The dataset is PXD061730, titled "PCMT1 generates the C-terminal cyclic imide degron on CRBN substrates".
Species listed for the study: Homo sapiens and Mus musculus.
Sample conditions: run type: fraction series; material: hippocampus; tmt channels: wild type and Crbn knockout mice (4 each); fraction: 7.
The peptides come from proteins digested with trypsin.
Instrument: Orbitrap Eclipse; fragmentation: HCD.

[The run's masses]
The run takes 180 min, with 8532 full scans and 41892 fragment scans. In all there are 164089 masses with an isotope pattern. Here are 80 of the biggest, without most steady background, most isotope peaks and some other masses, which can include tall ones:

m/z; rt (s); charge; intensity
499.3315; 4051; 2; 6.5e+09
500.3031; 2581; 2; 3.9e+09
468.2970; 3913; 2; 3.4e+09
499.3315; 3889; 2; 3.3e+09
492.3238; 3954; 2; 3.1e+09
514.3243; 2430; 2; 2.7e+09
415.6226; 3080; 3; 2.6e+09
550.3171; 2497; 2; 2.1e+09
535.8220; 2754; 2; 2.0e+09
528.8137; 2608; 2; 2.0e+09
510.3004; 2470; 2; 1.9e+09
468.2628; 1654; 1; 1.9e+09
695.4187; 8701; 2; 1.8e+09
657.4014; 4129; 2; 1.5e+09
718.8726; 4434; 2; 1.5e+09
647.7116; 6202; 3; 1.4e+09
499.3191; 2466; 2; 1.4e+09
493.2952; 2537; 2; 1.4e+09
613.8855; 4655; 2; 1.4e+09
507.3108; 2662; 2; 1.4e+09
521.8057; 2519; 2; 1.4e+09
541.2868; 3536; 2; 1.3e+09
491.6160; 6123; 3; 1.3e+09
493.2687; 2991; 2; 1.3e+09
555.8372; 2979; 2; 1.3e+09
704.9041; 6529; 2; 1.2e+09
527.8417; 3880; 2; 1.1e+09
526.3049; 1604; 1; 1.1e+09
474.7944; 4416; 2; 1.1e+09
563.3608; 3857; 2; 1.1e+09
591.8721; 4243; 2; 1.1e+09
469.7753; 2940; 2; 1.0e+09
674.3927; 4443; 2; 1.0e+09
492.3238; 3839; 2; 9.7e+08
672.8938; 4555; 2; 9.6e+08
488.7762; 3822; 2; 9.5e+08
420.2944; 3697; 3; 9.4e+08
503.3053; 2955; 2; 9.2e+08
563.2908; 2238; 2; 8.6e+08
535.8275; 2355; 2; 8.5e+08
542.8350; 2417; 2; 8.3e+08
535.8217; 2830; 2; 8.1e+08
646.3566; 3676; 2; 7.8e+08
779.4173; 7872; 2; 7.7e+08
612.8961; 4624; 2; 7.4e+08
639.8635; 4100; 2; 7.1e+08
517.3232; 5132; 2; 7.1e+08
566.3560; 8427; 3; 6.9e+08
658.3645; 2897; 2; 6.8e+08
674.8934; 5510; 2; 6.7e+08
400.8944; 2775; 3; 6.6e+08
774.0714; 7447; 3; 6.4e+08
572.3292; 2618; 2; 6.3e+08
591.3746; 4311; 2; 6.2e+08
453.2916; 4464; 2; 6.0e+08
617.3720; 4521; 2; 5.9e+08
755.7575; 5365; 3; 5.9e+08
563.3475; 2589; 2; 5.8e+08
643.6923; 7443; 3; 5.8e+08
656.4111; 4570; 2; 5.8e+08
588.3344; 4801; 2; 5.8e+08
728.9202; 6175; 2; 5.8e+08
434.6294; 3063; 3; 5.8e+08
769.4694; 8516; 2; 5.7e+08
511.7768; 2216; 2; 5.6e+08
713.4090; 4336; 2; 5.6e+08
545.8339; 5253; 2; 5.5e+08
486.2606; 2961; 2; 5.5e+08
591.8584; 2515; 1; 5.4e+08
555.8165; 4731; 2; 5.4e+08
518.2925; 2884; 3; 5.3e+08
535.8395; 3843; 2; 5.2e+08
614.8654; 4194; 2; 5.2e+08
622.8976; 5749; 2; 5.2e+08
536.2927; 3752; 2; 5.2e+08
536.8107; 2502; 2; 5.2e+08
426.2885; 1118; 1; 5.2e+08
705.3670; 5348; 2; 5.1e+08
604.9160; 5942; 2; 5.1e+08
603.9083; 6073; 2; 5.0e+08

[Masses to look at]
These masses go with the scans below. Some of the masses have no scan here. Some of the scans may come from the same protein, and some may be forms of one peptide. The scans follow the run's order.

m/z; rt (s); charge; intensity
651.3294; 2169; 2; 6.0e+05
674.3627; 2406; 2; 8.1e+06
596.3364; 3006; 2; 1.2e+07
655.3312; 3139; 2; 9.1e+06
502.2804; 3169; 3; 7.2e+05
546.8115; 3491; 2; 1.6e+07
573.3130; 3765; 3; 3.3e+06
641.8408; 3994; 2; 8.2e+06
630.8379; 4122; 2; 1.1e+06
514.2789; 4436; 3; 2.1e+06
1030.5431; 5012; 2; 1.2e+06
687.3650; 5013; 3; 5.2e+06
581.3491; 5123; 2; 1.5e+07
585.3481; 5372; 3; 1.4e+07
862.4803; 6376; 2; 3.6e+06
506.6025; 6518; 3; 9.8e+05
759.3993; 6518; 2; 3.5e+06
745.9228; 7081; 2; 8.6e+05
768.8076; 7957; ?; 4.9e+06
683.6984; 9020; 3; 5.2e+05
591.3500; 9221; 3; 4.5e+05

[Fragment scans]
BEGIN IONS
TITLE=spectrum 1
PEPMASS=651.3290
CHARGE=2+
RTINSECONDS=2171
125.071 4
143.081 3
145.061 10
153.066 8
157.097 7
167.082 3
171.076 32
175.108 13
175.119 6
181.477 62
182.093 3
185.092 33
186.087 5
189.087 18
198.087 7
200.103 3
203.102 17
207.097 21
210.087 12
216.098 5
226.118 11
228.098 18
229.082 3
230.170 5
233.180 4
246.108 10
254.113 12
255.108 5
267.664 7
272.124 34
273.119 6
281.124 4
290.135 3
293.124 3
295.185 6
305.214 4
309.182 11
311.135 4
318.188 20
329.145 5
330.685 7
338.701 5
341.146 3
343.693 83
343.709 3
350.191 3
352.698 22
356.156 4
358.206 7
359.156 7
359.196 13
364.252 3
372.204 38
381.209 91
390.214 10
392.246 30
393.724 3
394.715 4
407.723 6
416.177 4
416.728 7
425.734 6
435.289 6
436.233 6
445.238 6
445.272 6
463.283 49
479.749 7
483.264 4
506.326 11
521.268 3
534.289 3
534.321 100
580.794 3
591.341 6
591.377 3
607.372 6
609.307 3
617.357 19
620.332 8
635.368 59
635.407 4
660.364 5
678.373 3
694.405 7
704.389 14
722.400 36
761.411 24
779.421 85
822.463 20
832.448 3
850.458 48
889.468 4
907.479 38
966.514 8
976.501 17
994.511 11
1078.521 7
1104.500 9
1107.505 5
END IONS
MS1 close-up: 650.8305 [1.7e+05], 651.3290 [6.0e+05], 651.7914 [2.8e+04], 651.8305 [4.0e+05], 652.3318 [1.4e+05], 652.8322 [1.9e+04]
Peaks accounted for: 207.097: y2 +TS; 392.246: b1 +[TMTpro]-S; 463.283: b2 +A; 534.321: b3 +A; 635.368: b4 +T; 722.400: b5 +S; 779.421: b6 +G; 850.458: b7 +A; 907.479: b8 +G; 994.511: b9 +S; 189.087: y2-H2O; 290.135: y3-H2O; 445.272: b2-H2O; 617.357: b4-H2O; 704.389: b5-H2O; 761.411: b6-H2O; 832.448: b7-H2O; 889.468: b8-H2O; 976.501: b9-H2O; 364.252: a1; 435.289: a2; 506.326: a3; 607.372: a4; 694.405: a5; 822.463: a7; 966.514: a9; 143.081: internal-AA; 145.061: internal-SG; 175.108: internal-TT-CO; 185.092: internal-TT-H2O; 186.087: internal-GAG; 198.087: internal-SGA-H2O; 203.102: internal-TT; 216.098: internal-SGA; 228.098: internal-TSG-H2O; 246.108: internal-TSG; 273.119: internal-SGAG; 305.214: intact tag
Rank 1: [TMTpro]-SAATSGAGSTTS
Match confidence: 99%
Lower-ranked matches: nothing close
Source protein: E3 ubiquitin-protein ligase HUWE1 (Huwe1, Q7TMY8)

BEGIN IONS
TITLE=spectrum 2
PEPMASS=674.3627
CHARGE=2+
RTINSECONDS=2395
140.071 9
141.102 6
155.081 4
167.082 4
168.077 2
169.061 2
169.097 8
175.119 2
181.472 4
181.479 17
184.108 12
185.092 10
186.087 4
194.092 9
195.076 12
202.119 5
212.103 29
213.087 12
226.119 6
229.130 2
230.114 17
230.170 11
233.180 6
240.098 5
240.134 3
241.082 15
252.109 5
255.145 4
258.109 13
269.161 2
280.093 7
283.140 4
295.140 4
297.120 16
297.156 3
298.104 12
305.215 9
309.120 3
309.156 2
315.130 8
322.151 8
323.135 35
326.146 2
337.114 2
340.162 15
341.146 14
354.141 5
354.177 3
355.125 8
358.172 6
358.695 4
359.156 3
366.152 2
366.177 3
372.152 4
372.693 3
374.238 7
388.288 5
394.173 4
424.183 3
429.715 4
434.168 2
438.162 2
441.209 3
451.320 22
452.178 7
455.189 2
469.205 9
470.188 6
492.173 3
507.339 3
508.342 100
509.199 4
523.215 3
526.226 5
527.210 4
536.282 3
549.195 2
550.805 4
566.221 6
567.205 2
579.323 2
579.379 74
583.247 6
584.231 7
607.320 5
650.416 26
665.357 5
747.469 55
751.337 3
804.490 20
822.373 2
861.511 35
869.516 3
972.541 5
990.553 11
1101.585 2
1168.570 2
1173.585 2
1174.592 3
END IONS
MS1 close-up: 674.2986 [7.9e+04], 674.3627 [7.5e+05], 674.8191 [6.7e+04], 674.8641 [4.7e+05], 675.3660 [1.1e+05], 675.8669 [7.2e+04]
Peaks accounted for: none made
Rank 1: unknown

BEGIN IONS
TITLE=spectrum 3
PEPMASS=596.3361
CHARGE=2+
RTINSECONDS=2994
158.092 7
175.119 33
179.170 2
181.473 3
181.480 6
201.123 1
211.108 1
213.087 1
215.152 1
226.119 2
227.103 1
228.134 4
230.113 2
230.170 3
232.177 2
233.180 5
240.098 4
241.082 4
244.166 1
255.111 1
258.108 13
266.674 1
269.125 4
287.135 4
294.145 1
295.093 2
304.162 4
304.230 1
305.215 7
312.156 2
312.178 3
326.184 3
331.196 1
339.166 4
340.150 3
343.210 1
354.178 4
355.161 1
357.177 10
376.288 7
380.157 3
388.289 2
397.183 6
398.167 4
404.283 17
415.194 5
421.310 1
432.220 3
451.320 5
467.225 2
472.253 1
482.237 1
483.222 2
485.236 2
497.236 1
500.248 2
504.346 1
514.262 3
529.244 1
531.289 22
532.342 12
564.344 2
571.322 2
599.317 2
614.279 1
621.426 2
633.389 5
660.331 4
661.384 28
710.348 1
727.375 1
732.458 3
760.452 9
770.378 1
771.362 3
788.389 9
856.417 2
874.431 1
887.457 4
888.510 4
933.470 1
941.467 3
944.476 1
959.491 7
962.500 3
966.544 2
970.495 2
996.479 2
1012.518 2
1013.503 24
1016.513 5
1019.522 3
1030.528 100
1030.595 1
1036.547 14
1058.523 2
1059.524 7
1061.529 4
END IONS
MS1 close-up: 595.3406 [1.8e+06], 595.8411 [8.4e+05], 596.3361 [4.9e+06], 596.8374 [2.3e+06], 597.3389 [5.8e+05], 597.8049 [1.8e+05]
Peaks accounted for: 175.119: y1 +R; 304.162: y2 +E; 432.220: y3 +Q; 531.289: y4 +V; 660.331: y5 +E; 788.389: y6 +Q; 404.283: b1 +[TMTpro]-V; 532.342: b2 +Q; 661.384: b3 +E; 760.452: b4 +V; 888.510: b5 +Q; 158.092: y1-NH3; 287.135: y2-NH3; 415.194: y3-NH3; 514.262: y4-NH3; 770.378: y6-H2O; 771.362: y6-NH3; 376.288: a1; 504.346: a2; 633.389: a3; 732.458: a4; 339.166: internal-QEV-H2O; 357.177: internal-QEV; 485.236: internal-QEVQ; 305.215: intact tag
Rank 1: [TMTpro]-VQEVQER
Match confidence: 99%
Lower-ranked matches: nothing close
Source protein: Ubiquitin carboxyl-terminal hydrolase 9X (Usp9x, P70398) (or a close relative)

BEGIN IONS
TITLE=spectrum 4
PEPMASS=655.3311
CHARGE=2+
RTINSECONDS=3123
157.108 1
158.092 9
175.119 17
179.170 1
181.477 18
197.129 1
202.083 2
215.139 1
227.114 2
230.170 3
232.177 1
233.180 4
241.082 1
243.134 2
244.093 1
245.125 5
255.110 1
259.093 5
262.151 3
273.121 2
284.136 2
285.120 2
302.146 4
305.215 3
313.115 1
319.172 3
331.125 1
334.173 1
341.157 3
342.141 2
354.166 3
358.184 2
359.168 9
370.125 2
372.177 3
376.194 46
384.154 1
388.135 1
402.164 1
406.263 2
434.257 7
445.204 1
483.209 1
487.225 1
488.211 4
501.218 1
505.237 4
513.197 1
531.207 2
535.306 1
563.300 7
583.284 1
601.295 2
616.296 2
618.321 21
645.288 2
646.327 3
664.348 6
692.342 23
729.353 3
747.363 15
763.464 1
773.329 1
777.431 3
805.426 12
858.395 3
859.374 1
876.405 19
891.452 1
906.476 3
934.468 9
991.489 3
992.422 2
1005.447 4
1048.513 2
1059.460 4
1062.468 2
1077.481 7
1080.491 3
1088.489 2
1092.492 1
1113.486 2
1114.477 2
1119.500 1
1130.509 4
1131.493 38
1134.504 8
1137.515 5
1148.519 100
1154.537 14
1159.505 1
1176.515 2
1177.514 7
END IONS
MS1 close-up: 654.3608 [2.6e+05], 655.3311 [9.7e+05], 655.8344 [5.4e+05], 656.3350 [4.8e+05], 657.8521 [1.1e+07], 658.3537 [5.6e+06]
Peaks accounted for: 175.119: y1 +R; 262.151: y2 +S; 319.172: y3 +G; 376.194: y4 +G; 505.237: y5 +E; 618.321: y6 +L; 747.363: y7 +E; 876.405: y8 +E; 434.257: b1 +[TMTpro]-E; 563.300: b2 +E; 692.342: b3 +E; 805.426: b4 +L; 934.468: b5 +E; 991.489: b6 +G; 1048.513: b7 +G; 157.108: y1-H2O; 158.092: y1-NH3; 245.125: y2-NH3; 302.146: y3-NH3; 358.184: y4-H2O; 359.168: y4-NH3; 487.225: y5-H2O; 488.211: y5-NH3; 601.295: y6-NH3; 729.353: y7-H2O; 858.395: y8-H2O; 859.374: y8-NH3; 406.263: a1; 535.306: a2; 664.348: a3; 777.431: a4; 906.476: a5; 646.327: precursor-H2O²⁺; 202.083: internal-GGS; 215.139: internal-EL-CO; 241.082: internal-EE-H2O; 243.134: internal-EL; 244.093: internal-EGG; 259.093: internal-EE; 331.125: internal-EGGS; 354.166: internal-EEL-H2O; 372.177: internal-EEL; 501.218: internal-EELE; 305.215: intact tag
Rank 1: [TMTpro]-EEELEGGSR
Match confidence: 99%
Lower-ranked matches: nothing close
Source protein: Alsin (Als2, Q920R0)

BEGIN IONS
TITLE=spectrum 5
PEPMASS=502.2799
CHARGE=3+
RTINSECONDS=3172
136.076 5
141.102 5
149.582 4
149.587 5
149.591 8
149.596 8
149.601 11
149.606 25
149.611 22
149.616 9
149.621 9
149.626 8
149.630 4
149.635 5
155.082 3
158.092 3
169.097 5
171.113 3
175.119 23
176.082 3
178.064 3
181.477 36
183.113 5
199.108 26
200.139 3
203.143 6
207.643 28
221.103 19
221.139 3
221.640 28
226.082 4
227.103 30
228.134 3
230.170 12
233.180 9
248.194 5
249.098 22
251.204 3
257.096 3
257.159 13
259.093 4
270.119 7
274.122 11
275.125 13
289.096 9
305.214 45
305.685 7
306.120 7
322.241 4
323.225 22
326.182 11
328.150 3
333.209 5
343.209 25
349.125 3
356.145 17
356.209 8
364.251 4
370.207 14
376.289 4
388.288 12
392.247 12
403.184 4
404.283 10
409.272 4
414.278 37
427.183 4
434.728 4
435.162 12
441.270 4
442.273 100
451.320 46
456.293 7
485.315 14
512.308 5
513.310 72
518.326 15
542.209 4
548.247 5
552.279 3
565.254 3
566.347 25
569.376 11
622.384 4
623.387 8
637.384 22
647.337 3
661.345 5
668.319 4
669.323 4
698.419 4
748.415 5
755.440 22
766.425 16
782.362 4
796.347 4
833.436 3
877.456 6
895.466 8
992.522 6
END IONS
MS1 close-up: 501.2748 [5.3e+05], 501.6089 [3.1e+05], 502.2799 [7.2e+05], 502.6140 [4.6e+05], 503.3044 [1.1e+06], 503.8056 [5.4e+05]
Peaks accounted for: 451.320: y1 +K[TMTpro]; 566.347: y2 +D; 637.384: y3 +A; 766.425: y4 +E; 895.466: y5 +E; 992.522: y6 +P; 442.273: b1 +[TMTpro]-H; 221.640: b1²⁺; 513.310: b2 +A; 257.159: b2²⁺; 305.685: b3²⁺ +P; 370.207: b4²⁺ +E; 434.728: b5²⁺ +E; 748.415: y4-H2O; 877.456: y5-H2O; 414.278: a1; 485.315: a2; 356.145: internal-PEE; 427.183: internal-APEE; 542.209: internal-PEEAD; 305.214: intact tag
Rank 1: [TMTpro]-HAPEEADK[TMTpro]
Match confidence: 99%
Lower-ranked matches: nothing close
Source protein: E3 ubiquitin-protein ligase HUWE1 (Huwe1, Q7TMY8)

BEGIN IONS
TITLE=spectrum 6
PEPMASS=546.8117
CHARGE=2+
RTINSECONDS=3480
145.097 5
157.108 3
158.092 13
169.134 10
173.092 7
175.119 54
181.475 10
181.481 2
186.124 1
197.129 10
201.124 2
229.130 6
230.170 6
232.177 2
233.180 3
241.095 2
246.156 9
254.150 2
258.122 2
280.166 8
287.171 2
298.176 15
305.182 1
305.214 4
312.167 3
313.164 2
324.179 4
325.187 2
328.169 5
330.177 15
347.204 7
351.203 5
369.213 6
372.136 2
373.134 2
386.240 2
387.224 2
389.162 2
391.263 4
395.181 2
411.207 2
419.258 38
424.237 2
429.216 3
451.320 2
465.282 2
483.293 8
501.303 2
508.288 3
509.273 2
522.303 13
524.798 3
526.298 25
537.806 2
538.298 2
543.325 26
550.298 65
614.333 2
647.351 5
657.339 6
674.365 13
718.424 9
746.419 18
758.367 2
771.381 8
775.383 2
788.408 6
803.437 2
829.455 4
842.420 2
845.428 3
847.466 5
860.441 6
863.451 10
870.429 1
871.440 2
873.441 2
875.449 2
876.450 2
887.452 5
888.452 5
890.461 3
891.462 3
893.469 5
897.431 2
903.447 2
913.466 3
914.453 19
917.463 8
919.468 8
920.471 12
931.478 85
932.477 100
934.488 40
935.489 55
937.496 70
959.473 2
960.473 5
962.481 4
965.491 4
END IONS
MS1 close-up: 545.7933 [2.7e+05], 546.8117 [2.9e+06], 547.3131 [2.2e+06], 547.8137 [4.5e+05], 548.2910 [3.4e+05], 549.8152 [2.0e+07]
Peaks accounted for: 175.119: y1 +R; 246.156: y2 +A; 347.204: y3 +T; 543.325: y5 +PV; 674.365: y6 +M; 419.258: b1 +[TMTpro]-N; 550.298: b2 +M; 647.351: b3 +P; 746.419: b4 +V; 847.466: b5 +T; 157.108: y1-H2O; 158.092: y1-NH3; 229.130: y2-NH3; 330.177: y3-NH3; 526.298: y5-NH3; 657.339: y6-NH3; 829.455: b5-H2O; 391.263: a1; 522.303: a2; 718.424: a4; 537.806: precursor-H2O²⁺; 538.298: precursor-NH3²⁺; 280.166: internal-PVT-H2O; 298.176: internal-PVT; 328.169: internal-MPV; 369.213: internal-PVTA; 429.216: internal-MPVT; 305.214: intact tag
Rank 1: [TMTpro]-NMPVTAR
Match confidence: 99%
Lower-ranked matches: nothing close
Source protein: Peroxiredoxin-6 (Prdx6, O08709)

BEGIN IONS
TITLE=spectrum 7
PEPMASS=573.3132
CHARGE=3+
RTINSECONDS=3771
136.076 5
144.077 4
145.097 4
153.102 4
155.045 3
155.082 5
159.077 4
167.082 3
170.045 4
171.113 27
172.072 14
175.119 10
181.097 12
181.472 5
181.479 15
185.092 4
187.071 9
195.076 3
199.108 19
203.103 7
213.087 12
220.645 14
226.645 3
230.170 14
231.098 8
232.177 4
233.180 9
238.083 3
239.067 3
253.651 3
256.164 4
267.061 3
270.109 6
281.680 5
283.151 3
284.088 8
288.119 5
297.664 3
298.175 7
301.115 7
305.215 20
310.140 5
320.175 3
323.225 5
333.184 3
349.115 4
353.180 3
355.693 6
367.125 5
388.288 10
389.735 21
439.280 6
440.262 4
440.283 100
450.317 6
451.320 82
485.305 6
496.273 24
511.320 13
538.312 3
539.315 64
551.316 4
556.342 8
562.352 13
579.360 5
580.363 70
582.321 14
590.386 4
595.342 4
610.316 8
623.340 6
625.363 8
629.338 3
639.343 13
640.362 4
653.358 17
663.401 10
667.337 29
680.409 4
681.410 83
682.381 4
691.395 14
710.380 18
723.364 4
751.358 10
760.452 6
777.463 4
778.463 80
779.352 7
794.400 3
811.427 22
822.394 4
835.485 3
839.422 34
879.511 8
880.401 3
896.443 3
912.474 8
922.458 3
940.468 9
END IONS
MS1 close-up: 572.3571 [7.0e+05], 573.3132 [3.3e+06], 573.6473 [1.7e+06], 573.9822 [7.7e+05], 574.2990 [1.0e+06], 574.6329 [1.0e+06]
Peaks accounted for: 451.320: y1 +K[TMTpro]; 580.363: y2 +E; 681.410: y3 +T; 778.463: y4 +P; 389.735: y4²⁺; 879.511: y5 +T; 440.262: y5²⁺; 539.315: b2 +[TMTpro]-AY; 653.358: b3 +N; 710.380: b4 +G; 839.422: b5 +E; 940.468: b6 +T; 562.352: y2-H2O; 281.680: y2-H2O²⁺; 663.401: y3-H2O; 760.452: y4-H2O; 822.394: b5-NH3; 922.458: b6-H2O; 511.320: a2; 625.363: a3; 682.381: a4; 811.427: a5; 912.474: a6; 144.077: internal-NG-CO; 159.077: internal-GE-CO; 171.113: internal-TP-CO; 172.072: internal-NG; 181.097: internal-TP-H2O; 187.071: internal-GE; 199.108: internal-TP; 203.103: internal-ET-CO; 213.087: internal-ET-H2O; 231.098: internal-ET; 270.109: internal-GET-H2O; 288.119: internal-GET; 301.115: internal-NGE; 136.076: imm. Y; 305.215: intact tag
Rank 1: [TMTpro]-AYNGETPTEK[TMTpro]
Match confidence: 99%
Lower-ranked matches: nothing close
Source protein: Peroxiredoxin-6 (Prdx6, O08709)

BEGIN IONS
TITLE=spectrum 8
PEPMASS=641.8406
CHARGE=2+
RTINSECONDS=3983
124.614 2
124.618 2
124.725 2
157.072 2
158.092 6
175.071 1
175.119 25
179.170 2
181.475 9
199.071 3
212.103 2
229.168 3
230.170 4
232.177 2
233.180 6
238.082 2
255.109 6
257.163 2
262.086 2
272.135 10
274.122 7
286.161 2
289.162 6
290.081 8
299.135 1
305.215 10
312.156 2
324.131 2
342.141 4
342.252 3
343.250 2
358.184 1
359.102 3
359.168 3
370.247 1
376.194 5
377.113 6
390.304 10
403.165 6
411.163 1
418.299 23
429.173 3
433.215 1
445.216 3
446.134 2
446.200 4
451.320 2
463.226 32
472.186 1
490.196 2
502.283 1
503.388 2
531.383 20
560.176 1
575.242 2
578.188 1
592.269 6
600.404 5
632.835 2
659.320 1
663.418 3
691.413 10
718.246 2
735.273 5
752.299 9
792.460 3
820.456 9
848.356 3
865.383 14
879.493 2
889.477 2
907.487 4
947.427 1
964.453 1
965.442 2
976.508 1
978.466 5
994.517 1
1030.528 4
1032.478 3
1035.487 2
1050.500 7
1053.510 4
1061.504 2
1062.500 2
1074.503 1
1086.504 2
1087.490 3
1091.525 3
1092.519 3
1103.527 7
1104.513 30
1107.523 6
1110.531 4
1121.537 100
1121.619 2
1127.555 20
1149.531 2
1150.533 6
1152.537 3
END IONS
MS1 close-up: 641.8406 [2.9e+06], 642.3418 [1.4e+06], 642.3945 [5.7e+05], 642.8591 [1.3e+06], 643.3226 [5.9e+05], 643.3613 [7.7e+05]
Peaks accounted for: 175.119: y1 +R; 289.162: y2 +N; 376.194: y3 +S; 463.226: y4 +S; 592.269: y5 +E; 752.299: y6 +C[Carbamidomethyl]; 865.383: y7 +L; 418.299: b1 +[TMTpro]-L; 531.383: b2 +L; 691.413: b3 +C[Carbamidomethyl]; 820.456: b4 +E; 907.487: b5 +S; 994.517: b6 +S; 158.092: y1-NH3; 272.135: y2-NH3; 358.184: y3-H2O; 359.168: y3-NH3; 445.216: y4-H2O; 446.200: y4-NH3; 575.242: y5-NH3; 735.273: y6-NH3; 848.356: y7-NH3; 889.477: b5-H2O; 976.508: b6-H2O; 390.304: a1; 503.388: a2; 663.418: a3; 792.460: a4; 879.493: a5; 632.835: precursor-H2O²⁺; 359.102: internal-C[Carbamidomethyl]ES-H2O; 377.113: internal-C[Carbamidomethyl]ES; 403.165: internal-LC[Carbamidomethyl]E; 490.196: internal-LC[Carbamidomethyl]ES; 305.215: intact tag
Rank 1: [TMTpro]-LLC[Carbamidomethyl]ESSNR
Match confidence: 99%
Lower-ranked matches: nothing close
Source protein: Alsin (Als2, Q920R0)

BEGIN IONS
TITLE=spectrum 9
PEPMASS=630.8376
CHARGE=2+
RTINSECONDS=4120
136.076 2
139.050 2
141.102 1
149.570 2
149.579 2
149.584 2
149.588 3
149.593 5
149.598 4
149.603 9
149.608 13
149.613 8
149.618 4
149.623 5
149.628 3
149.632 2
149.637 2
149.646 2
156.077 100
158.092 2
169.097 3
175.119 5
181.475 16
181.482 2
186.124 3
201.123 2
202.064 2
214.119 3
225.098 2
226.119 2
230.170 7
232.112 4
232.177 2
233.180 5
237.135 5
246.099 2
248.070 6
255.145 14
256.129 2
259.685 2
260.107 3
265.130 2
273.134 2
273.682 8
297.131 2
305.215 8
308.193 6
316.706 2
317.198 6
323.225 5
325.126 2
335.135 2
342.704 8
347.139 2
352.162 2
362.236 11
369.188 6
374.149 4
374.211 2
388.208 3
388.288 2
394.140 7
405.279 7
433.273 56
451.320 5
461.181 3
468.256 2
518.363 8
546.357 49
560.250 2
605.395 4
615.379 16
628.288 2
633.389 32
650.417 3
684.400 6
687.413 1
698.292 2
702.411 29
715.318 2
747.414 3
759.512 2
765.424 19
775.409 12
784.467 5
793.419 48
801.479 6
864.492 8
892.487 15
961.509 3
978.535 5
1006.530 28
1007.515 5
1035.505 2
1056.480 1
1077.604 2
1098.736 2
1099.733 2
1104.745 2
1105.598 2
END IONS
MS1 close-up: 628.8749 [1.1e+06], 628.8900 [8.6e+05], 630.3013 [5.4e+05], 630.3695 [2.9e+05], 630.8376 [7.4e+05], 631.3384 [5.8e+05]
Peaks accounted for: 156.077: y1 +H; 255.145: y2 +V; 369.188: y3 +N; 468.256: y4 +V; 628.288: y5 +C[Carbamidomethyl]; 715.318: y6 +S; 362.236: b1 +[TMTpro]-G; 433.273: b2 +A; 546.357: b3 +I; 633.389: b4 +S; 793.419: b5 +C[Carbamidomethyl]; 892.487: b6 +V; 1006.530: b7 +N; 1105.598: b8 +V; 237.135: y2-H2O; 352.162: y3-NH3; 226.119: y4-NH3²⁺; 698.292: y6-NH3; 615.379: b4-H2O; 775.409: b5-H2O; 405.279: a2; 518.363: a3; 605.395: a4; 765.424: a5; 864.492: a6; 978.535: a7; 1077.604: a8; 186.124: internal-VN-CO; 201.123: internal-IS; 214.119: internal-VN; 232.112: internal-C[Carbamidomethyl]V-CO; 248.070: internal-SC[Carbamidomethyl]; 260.107: internal-C[Carbamidomethyl]V; 347.139: internal-SC[Carbamidomethyl]V; 374.149: internal-C[Carbamidomethyl]VN; 461.181: internal-SC[Carbamidomethyl]VN; 305.215: intact tag
Rank 1: [TMTpro]-GAISC[Carbamidomethyl]VNVH
Match confidence: 99%
Lower-ranked matches: nothing close
Source protein: Inorganic pyrophosphatase 2, mitochondrial (Ppa2, Q91VM9)

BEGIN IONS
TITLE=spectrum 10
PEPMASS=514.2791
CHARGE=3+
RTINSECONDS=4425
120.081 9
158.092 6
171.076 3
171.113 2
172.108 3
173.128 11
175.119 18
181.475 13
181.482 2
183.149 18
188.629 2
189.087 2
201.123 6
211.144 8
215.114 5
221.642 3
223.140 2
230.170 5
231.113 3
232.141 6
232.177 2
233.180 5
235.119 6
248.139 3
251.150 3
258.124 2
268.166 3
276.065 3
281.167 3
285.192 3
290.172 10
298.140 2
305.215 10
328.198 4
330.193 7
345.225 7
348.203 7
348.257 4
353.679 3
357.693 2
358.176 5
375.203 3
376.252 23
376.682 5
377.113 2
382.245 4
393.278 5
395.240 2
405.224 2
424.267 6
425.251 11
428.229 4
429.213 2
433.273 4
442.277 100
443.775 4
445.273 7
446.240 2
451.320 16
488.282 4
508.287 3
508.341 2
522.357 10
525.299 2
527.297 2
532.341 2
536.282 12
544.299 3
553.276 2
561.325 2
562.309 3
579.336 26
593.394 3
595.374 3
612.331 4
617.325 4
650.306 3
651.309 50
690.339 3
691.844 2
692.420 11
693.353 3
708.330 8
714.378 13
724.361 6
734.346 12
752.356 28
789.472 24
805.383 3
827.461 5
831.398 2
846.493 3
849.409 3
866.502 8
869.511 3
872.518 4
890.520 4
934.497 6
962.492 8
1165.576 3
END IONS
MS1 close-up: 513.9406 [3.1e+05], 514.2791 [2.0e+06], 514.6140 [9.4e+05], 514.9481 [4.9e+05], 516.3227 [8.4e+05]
Peaks accounted for: 175.119: y1 +R; 232.141: y2 +G; 345.225: y3 +L; 442.277: y4 +P; 221.642: y4²⁺; 579.336: y5 +H; 290.172: y5²⁺; 692.420: y6 +L; 789.472: y7 +P; 395.240: y7²⁺; 890.520: y8 +T; 1165.576: y10 +C[Carbamidomethyl]D; 376.252: b1 +[TMTpro]-A; 536.282: b2 +C[Carbamidomethyl]; 651.309: b3 +D; 752.356: b4 +T; 849.409: b5 +P; 962.492: b6 +L; 158.092: y1-NH3; 215.114: y2-NH3; 328.198: y3-NH3; 424.267: y4-H2O; 425.251: y4-NH3; 562.309: y5-NH3; 734.346: b4-H2O; 831.398: b5-H2O; 348.257: a1; 508.287: a2; 724.361: a4; 934.497: a6; 171.113: internal-LG; 183.149: internal-PL-CO; 211.144: internal-PL; 235.119: internal-HP; 251.150: internal-LH; 268.166: internal-PLG; 276.065: internal-C[Carbamidomethyl]D; 348.203: internal-PLH; 377.113: internal-C[Carbamidomethyl]DT; 405.224: internal-HPLG; 305.215: intact tag
Rank 1: [TMTpro]-AC[Carbamidomethyl]DTPLHPLGR
Match confidence: 99%
Lower-ranked matches: nothing close
Source protein: Alsin (Als2, Q920R0)

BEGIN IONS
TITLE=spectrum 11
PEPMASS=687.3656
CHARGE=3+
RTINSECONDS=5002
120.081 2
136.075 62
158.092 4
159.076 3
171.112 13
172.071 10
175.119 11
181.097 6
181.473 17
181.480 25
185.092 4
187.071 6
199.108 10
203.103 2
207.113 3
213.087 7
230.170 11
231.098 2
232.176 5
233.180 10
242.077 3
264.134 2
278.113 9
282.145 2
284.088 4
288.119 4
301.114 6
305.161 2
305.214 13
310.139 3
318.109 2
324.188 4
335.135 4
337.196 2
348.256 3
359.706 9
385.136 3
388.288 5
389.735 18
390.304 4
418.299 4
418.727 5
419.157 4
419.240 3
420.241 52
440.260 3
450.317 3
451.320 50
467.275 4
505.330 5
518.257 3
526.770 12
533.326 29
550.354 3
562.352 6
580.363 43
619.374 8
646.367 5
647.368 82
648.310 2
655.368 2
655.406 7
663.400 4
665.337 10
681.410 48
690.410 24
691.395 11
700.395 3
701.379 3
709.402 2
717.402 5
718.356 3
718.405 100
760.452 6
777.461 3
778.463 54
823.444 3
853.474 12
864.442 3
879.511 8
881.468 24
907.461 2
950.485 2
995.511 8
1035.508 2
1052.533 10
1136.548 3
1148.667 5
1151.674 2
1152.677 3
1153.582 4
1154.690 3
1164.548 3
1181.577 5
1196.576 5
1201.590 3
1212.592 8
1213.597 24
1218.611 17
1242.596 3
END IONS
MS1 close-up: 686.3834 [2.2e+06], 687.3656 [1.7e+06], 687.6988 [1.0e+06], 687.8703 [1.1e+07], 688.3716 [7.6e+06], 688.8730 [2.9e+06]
Relative to scan 7, the neutral mass is about 342.16 Da heavier. The peaks in common include that scan's y1, y2, y3, y4, y4²⁺, y5 and y5²⁺. Moved by the same mass: scan 7's b2 to 881.468 (b5 here), b3 to 995.511 (b6 here), b4 to 1052.533 (b7 here), b5 to 1181.577 (b8 here).
Peaks accounted for: 451.320: y1 +K[TMTpro]; 580.363: y2 +E; 681.410: y3 +T; 778.463: y4 +P; 389.735: y4²⁺; 879.511: y5 +T; 440.260: y5²⁺; 420.241: b1 +[TMTpro]-D; 533.326: b2 +I; 647.368: b3 +N; 718.405: b4 +A; 881.468: b5 +Y; 995.511: b6 +N; 1052.533: b7 +G; 1181.577: b8 +E; 562.352: y2-H2O; 663.400: y3-H2O; 760.452: y4-H2O; 700.395: b4-H2O; 701.379: b4-NH3; 864.442: b5-NH3; 1035.508: b7-NH3; 1164.548: b8-NH3; 505.330: a2; 619.374: a3; 690.410: a4; 853.474: a5; 1153.582: a8; 159.076: internal-GE-CO; 171.112: internal-TP-CO; 172.071: internal-NG; 181.097: internal-TP-H2O; 187.071: internal-GE; 199.108: internal-TP; 203.103: internal-ET-CO; 213.087: internal-ET-H2O; 231.098: internal-ET; 278.113: internal-YN; 288.119: internal-GET; 301.114: internal-NGE; 335.135: internal-YNG; 136.075: imm. Y; 305.214: intact tag
Rank 1: [TMTpro]-DINAYNGETPTEK[TMTpro]
Match confidence: 99%
Lower-ranked matches: nothing close
Source protein: Peroxiredoxin-6 (Prdx6, O08709)

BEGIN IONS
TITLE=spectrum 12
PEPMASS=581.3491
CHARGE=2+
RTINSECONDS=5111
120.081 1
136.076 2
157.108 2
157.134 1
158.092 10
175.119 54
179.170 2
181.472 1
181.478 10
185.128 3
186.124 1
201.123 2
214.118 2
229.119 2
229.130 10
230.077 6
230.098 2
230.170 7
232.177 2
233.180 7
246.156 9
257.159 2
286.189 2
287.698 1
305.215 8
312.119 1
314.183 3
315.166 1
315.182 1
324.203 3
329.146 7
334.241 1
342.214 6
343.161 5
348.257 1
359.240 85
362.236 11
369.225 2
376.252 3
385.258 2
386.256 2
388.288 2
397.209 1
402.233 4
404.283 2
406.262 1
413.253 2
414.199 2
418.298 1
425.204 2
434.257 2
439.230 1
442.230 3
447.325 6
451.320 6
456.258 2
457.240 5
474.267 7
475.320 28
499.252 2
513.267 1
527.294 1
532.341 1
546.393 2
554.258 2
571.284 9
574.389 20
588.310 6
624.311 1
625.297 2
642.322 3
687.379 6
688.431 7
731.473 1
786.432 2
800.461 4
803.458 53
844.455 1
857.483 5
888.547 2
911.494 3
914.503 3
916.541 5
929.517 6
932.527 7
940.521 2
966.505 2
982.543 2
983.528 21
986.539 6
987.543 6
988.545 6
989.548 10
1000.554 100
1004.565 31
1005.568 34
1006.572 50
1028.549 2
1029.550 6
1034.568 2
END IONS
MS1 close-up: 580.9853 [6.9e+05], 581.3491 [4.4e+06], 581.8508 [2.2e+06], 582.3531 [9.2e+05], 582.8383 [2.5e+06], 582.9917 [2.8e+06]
Peaks accounted for: 175.119: y1 +R; 246.156: y2 +A; 359.240: y3 +L; 474.267: y4 +D; 588.310: y5 +N; 687.379: y6 +V; 800.461: y7 +L; 362.236: b1 +[TMTpro]-G; 475.320: b2 +L; 574.389: b3 +V; 688.431: b4 +N; 803.458: b5 +D; 916.541: b6 +L; 157.108: y1-H2O; 158.092: y1-NH3; 229.130: y2-NH3; 342.214: y3-NH3; 456.258: y4-H2O; 457.240: y4-NH3; 571.284: y5-NH3; 786.432: b5-NH3; 334.241: a1; 447.325: a2; 546.393: a3; 888.547: a6; 157.134: internal-LA-CO; 185.128: internal-LA; 186.124: internal-VN-CO; 201.123: internal-DL-CO; 214.118: internal-VN; 229.119: internal-DL; 230.077: internal-ND; 329.146: internal-VND; 343.161: internal-NDL; 414.199: internal-NDLA; 442.230: internal-LVND; 305.215: intact tag
Rank 1: [TMTpro]-GLVNDLAR
Match confidence: 99%
Lower-ranked matches: nothing close
Source protein: E3 ubiquitin-protein ligase HUWE1 (Huwe1, Q7TMY8)

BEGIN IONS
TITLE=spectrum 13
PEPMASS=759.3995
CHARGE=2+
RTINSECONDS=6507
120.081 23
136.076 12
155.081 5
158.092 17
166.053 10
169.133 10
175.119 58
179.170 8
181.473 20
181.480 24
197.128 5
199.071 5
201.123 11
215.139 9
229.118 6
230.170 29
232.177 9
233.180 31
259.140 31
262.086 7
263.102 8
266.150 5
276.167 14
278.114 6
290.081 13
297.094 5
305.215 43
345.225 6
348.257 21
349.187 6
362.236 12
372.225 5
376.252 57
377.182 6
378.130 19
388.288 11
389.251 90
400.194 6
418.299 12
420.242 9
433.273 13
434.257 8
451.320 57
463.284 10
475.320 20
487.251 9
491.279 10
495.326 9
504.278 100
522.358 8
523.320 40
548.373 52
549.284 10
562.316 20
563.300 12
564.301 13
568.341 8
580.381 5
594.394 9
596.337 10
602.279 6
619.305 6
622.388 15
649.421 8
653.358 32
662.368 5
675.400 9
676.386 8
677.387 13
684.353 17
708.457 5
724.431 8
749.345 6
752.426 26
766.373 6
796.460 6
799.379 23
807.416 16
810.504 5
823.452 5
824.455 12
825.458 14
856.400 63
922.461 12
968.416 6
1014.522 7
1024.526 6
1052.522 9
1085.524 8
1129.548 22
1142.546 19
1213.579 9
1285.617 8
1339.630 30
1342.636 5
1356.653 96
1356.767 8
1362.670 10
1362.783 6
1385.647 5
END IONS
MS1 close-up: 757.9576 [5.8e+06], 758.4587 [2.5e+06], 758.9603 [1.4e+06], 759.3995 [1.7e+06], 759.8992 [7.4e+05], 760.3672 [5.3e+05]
Peaks accounted for: 175.119: y1 +R; 276.167: y2 +T; 389.251: y3 +I; 504.278: y4 +D; 619.305: y5 +D; 766.373: y6 +F; 922.461: y8 +GV; 1085.524: y9 +Y; 1142.546: y10 +G; 376.252: b1 +[TMTpro]-A; 433.273: b2 +G; 596.337: b3 +Y; 653.358: b4 +G; 752.426: b5 +V; 1014.522: b7 +FD; 1129.548: b8 +D; 158.092: y1-NH3; 259.140: y2-NH3; 372.225: y3-NH3; 487.251: y4-NH3; 602.279: y5-NH3; 749.345: y6-NH3; 348.257: a1; 568.341: a3; 724.431: a5; 278.114: internal-GYG; 377.182: internal-GYGV; 378.130: internal-FDD; 120.081: imm. F; 136.076: imm. Y; 305.215: intact tag
Rank 1: [TMTpro]-AGYGVFDDITR
Match confidence: 99%
Lower-ranked matches: nothing close
Source protein: Alsin (Als2, Q920R0)

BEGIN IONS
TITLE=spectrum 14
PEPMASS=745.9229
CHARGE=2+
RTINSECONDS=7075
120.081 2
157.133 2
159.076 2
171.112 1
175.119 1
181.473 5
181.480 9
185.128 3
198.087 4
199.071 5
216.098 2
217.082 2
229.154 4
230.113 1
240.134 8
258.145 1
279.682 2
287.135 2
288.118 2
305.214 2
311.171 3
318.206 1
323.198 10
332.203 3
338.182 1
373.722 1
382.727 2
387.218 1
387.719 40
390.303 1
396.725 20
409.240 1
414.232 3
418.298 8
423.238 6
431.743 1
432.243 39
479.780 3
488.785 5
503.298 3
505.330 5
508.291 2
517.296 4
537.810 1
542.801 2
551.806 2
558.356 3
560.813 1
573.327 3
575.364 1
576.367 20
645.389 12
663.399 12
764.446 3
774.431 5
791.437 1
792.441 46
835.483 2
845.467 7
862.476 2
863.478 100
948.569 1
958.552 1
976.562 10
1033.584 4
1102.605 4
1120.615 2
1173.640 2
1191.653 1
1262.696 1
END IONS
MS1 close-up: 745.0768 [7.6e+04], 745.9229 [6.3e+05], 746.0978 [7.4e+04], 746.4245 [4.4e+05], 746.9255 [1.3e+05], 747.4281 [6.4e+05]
Peaks accounted for: none made
Rank 1: unidentified

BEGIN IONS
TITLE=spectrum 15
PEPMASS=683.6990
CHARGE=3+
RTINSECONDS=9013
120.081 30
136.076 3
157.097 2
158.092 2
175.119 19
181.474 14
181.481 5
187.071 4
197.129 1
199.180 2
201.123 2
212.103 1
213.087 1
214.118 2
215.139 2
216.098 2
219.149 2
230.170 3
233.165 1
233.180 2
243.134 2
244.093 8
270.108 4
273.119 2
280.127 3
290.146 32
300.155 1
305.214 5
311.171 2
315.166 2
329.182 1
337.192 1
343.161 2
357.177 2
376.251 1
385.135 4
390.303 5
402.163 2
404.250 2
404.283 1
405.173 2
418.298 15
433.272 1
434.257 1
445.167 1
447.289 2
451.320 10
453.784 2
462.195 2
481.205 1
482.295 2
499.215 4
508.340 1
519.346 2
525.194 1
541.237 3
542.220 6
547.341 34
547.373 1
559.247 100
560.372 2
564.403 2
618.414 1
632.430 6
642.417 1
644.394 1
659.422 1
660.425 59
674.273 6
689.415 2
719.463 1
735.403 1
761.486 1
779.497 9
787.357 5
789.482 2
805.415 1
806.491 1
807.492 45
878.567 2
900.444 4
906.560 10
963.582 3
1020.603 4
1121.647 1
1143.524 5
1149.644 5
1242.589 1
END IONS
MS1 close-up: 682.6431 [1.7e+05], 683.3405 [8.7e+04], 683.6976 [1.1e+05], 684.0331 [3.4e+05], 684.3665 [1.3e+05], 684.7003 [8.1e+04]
Peaks accounted for: 175.119: y1 +R; 290.146: y2 +D; 405.173: y3 +D; 462.195: y4 +G; 559.247: y5 +P; 280.127: y5²⁺; 674.273: y6 +D; 787.357: y7 +I; 900.444: y8 +L; 1143.524: y11 +GGE; 1242.589: y12 +V; 418.298: b1 +[TMTpro]-I; 547.341: b2 +E; 660.425: b3 +L; 807.492: b4 +F; 906.560: b5 +V; 963.582: b6 +G; 1020.603: b7 +G; 1149.644: b8 +E; 158.092: y1-NH3; 273.119: y2-NH3; 445.167: y4-NH3; 541.237: y5-H2O; 542.220: y5-NH3; 642.417: b3-H2O; 789.482: b4-H2O; 390.303: a1; 519.346: a2; 632.430: a3; 779.497: a4; 878.567: a5; 1121.647: a8; 157.097: internal-VG; 187.071: internal-GE; 213.087: internal-DP; 214.118: internal-VGG; 215.139: internal-EL-CO; 243.134: internal-EL; 244.093: internal-GGE; 270.108: internal-DPG; 300.155: internal-GEL; 343.161: internal-VGGE; 357.177: internal-GGEL; 385.135: internal-DPGD; 120.081: imm. F; 305.214: intact tag
Rank 1: [TMTpro]-IELFVGGELIDPGDDR
Match confidence: 99%
Lower-ranked matches: nothing close
Source protein: Ubiquitin carboxyl-terminal hydrolase 9X (Usp9x, P70398)

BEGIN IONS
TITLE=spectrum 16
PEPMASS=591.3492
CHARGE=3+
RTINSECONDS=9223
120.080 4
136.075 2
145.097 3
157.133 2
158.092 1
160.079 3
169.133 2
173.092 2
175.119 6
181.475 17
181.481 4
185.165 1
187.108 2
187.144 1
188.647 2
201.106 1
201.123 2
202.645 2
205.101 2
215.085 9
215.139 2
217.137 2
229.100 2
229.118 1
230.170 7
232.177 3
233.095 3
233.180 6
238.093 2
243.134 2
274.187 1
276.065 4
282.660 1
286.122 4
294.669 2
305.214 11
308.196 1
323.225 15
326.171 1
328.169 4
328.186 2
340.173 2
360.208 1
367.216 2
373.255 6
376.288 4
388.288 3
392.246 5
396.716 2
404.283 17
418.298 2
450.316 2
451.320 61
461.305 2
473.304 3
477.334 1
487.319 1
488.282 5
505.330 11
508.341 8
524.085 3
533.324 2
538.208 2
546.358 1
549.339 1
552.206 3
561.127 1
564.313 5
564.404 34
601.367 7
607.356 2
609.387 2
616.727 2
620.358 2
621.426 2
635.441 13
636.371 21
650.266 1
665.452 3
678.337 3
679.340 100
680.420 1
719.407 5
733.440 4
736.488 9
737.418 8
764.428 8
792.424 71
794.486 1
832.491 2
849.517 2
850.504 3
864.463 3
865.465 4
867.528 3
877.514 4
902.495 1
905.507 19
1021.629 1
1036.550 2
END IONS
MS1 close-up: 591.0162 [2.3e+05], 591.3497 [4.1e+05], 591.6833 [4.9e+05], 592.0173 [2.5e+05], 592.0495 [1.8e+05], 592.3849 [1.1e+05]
Peaks accounted for: 451.320: y1 +K[TMTpro]; 564.404: y2 +I; 635.441: y3 +A; 736.488: y4 +T; 867.528: y5 +M; 404.283: b1 +[TMTpro]-V; 564.313: b2 +C[Carbamidomethyl]; 679.340: b3 +D; 792.424: b4 +L; 905.507: b5 +I; 1036.550: b6 +M; 849.517: y5-H2O; 850.504: y5-NH3; 376.288: a1; 764.428: a4; 877.514: a5; 145.097: internal-TA-CO; 173.092: internal-TA; 201.123: internal-DL-CO; 205.101: internal-MT-CO; 215.085: internal-MT-H2O; 229.118: internal-DL; 233.095: internal-MT; 276.065: internal-C[Carbamidomethyl]D; 305.214: intact tag
Rank 1: [TMTpro]-VC[Carbamidomethyl]DLIMTAIK[TMTpro]
Match confidence: 99%
Lower-ranked matches: nothing close
Source protein: E3 ubiquitin-protein ligase HUWE1 (Huwe1, Q7TMY8)

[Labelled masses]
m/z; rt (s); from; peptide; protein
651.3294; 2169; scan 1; [TMTpro]-SAATSGAGSTTS; Huwe1
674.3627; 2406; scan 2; unknown; -
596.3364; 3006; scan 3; [TMTpro]-VQEVQER; Usp9x (or a close relative)
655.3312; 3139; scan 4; [TMTpro]-EEELEGGSR; Als2
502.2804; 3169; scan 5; [TMTpro]-HAPEEADK[TMTpro]; Huwe1
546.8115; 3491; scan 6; [TMTpro]-NMPVTAR; Prdx6
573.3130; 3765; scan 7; [TMTpro]-AYNGETPTEK[TMTpro]; Prdx6
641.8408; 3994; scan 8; [TMTpro]-LLC[Carbamidomethyl]ESSNR; Als2
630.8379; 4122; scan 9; [TMTpro]-GAISC[Carbamidomethyl]VNVH; Ppa2
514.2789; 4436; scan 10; [TMTpro]-AC[Carbamidomethyl]DTPLHPLGR; Als2
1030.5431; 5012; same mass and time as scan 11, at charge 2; [TMTpro]-DINAYNGETPTEK[TMTpro]; Prdx6
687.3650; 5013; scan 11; [TMTpro]-DINAYNGETPTEK[TMTpro]; Prdx6
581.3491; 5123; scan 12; [TMTpro]-GLVNDLAR; Huwe1
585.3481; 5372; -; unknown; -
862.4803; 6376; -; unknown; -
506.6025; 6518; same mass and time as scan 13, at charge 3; [TMTpro]-AGYGVFDDITR; Als2
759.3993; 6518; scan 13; [TMTpro]-AGYGVFDDITR; Als2
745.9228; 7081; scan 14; unknown; -
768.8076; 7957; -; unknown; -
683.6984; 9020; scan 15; [TMTpro]-IELFVGGELIDPGDDR; Usp9x
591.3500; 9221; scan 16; [TMTpro]-VC[Carbamidomethyl]DLIMTAIK[TMTpro]; Huwe1

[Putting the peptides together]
- Scans 1, 5, 12 and 16: 4 peptides of E3 ubiquitin-protein ligase HUWE1 (Huwe1, Q7TMY8). These scans cover residues 1461-1470, 1844-1855, 1957-1964 and 2220-2227 of its 4377 residues.
- Scans 3 and 15: 2 peptides of Ubiquitin carboxyl-terminal hydrolase 9X (Usp9x, P70398). These scans cover residues 651-657 and 932-947 of its 2559 residues. 1 of the peptides could also come from a close relative.
- Scans 4, 8, 10 and 13: 4 peptides of Alsin (Als2, Q920R0). These scans cover residues 466-474, 908-915, 1155-1165 and 1369-1379 of its 1651 residues.
- Scans 6, 7 and 11: 3 peptides of Peroxiredoxin-6 (Prdx6, O08709). These scans cover residues 85-97 and 126-132 of its 224 residues.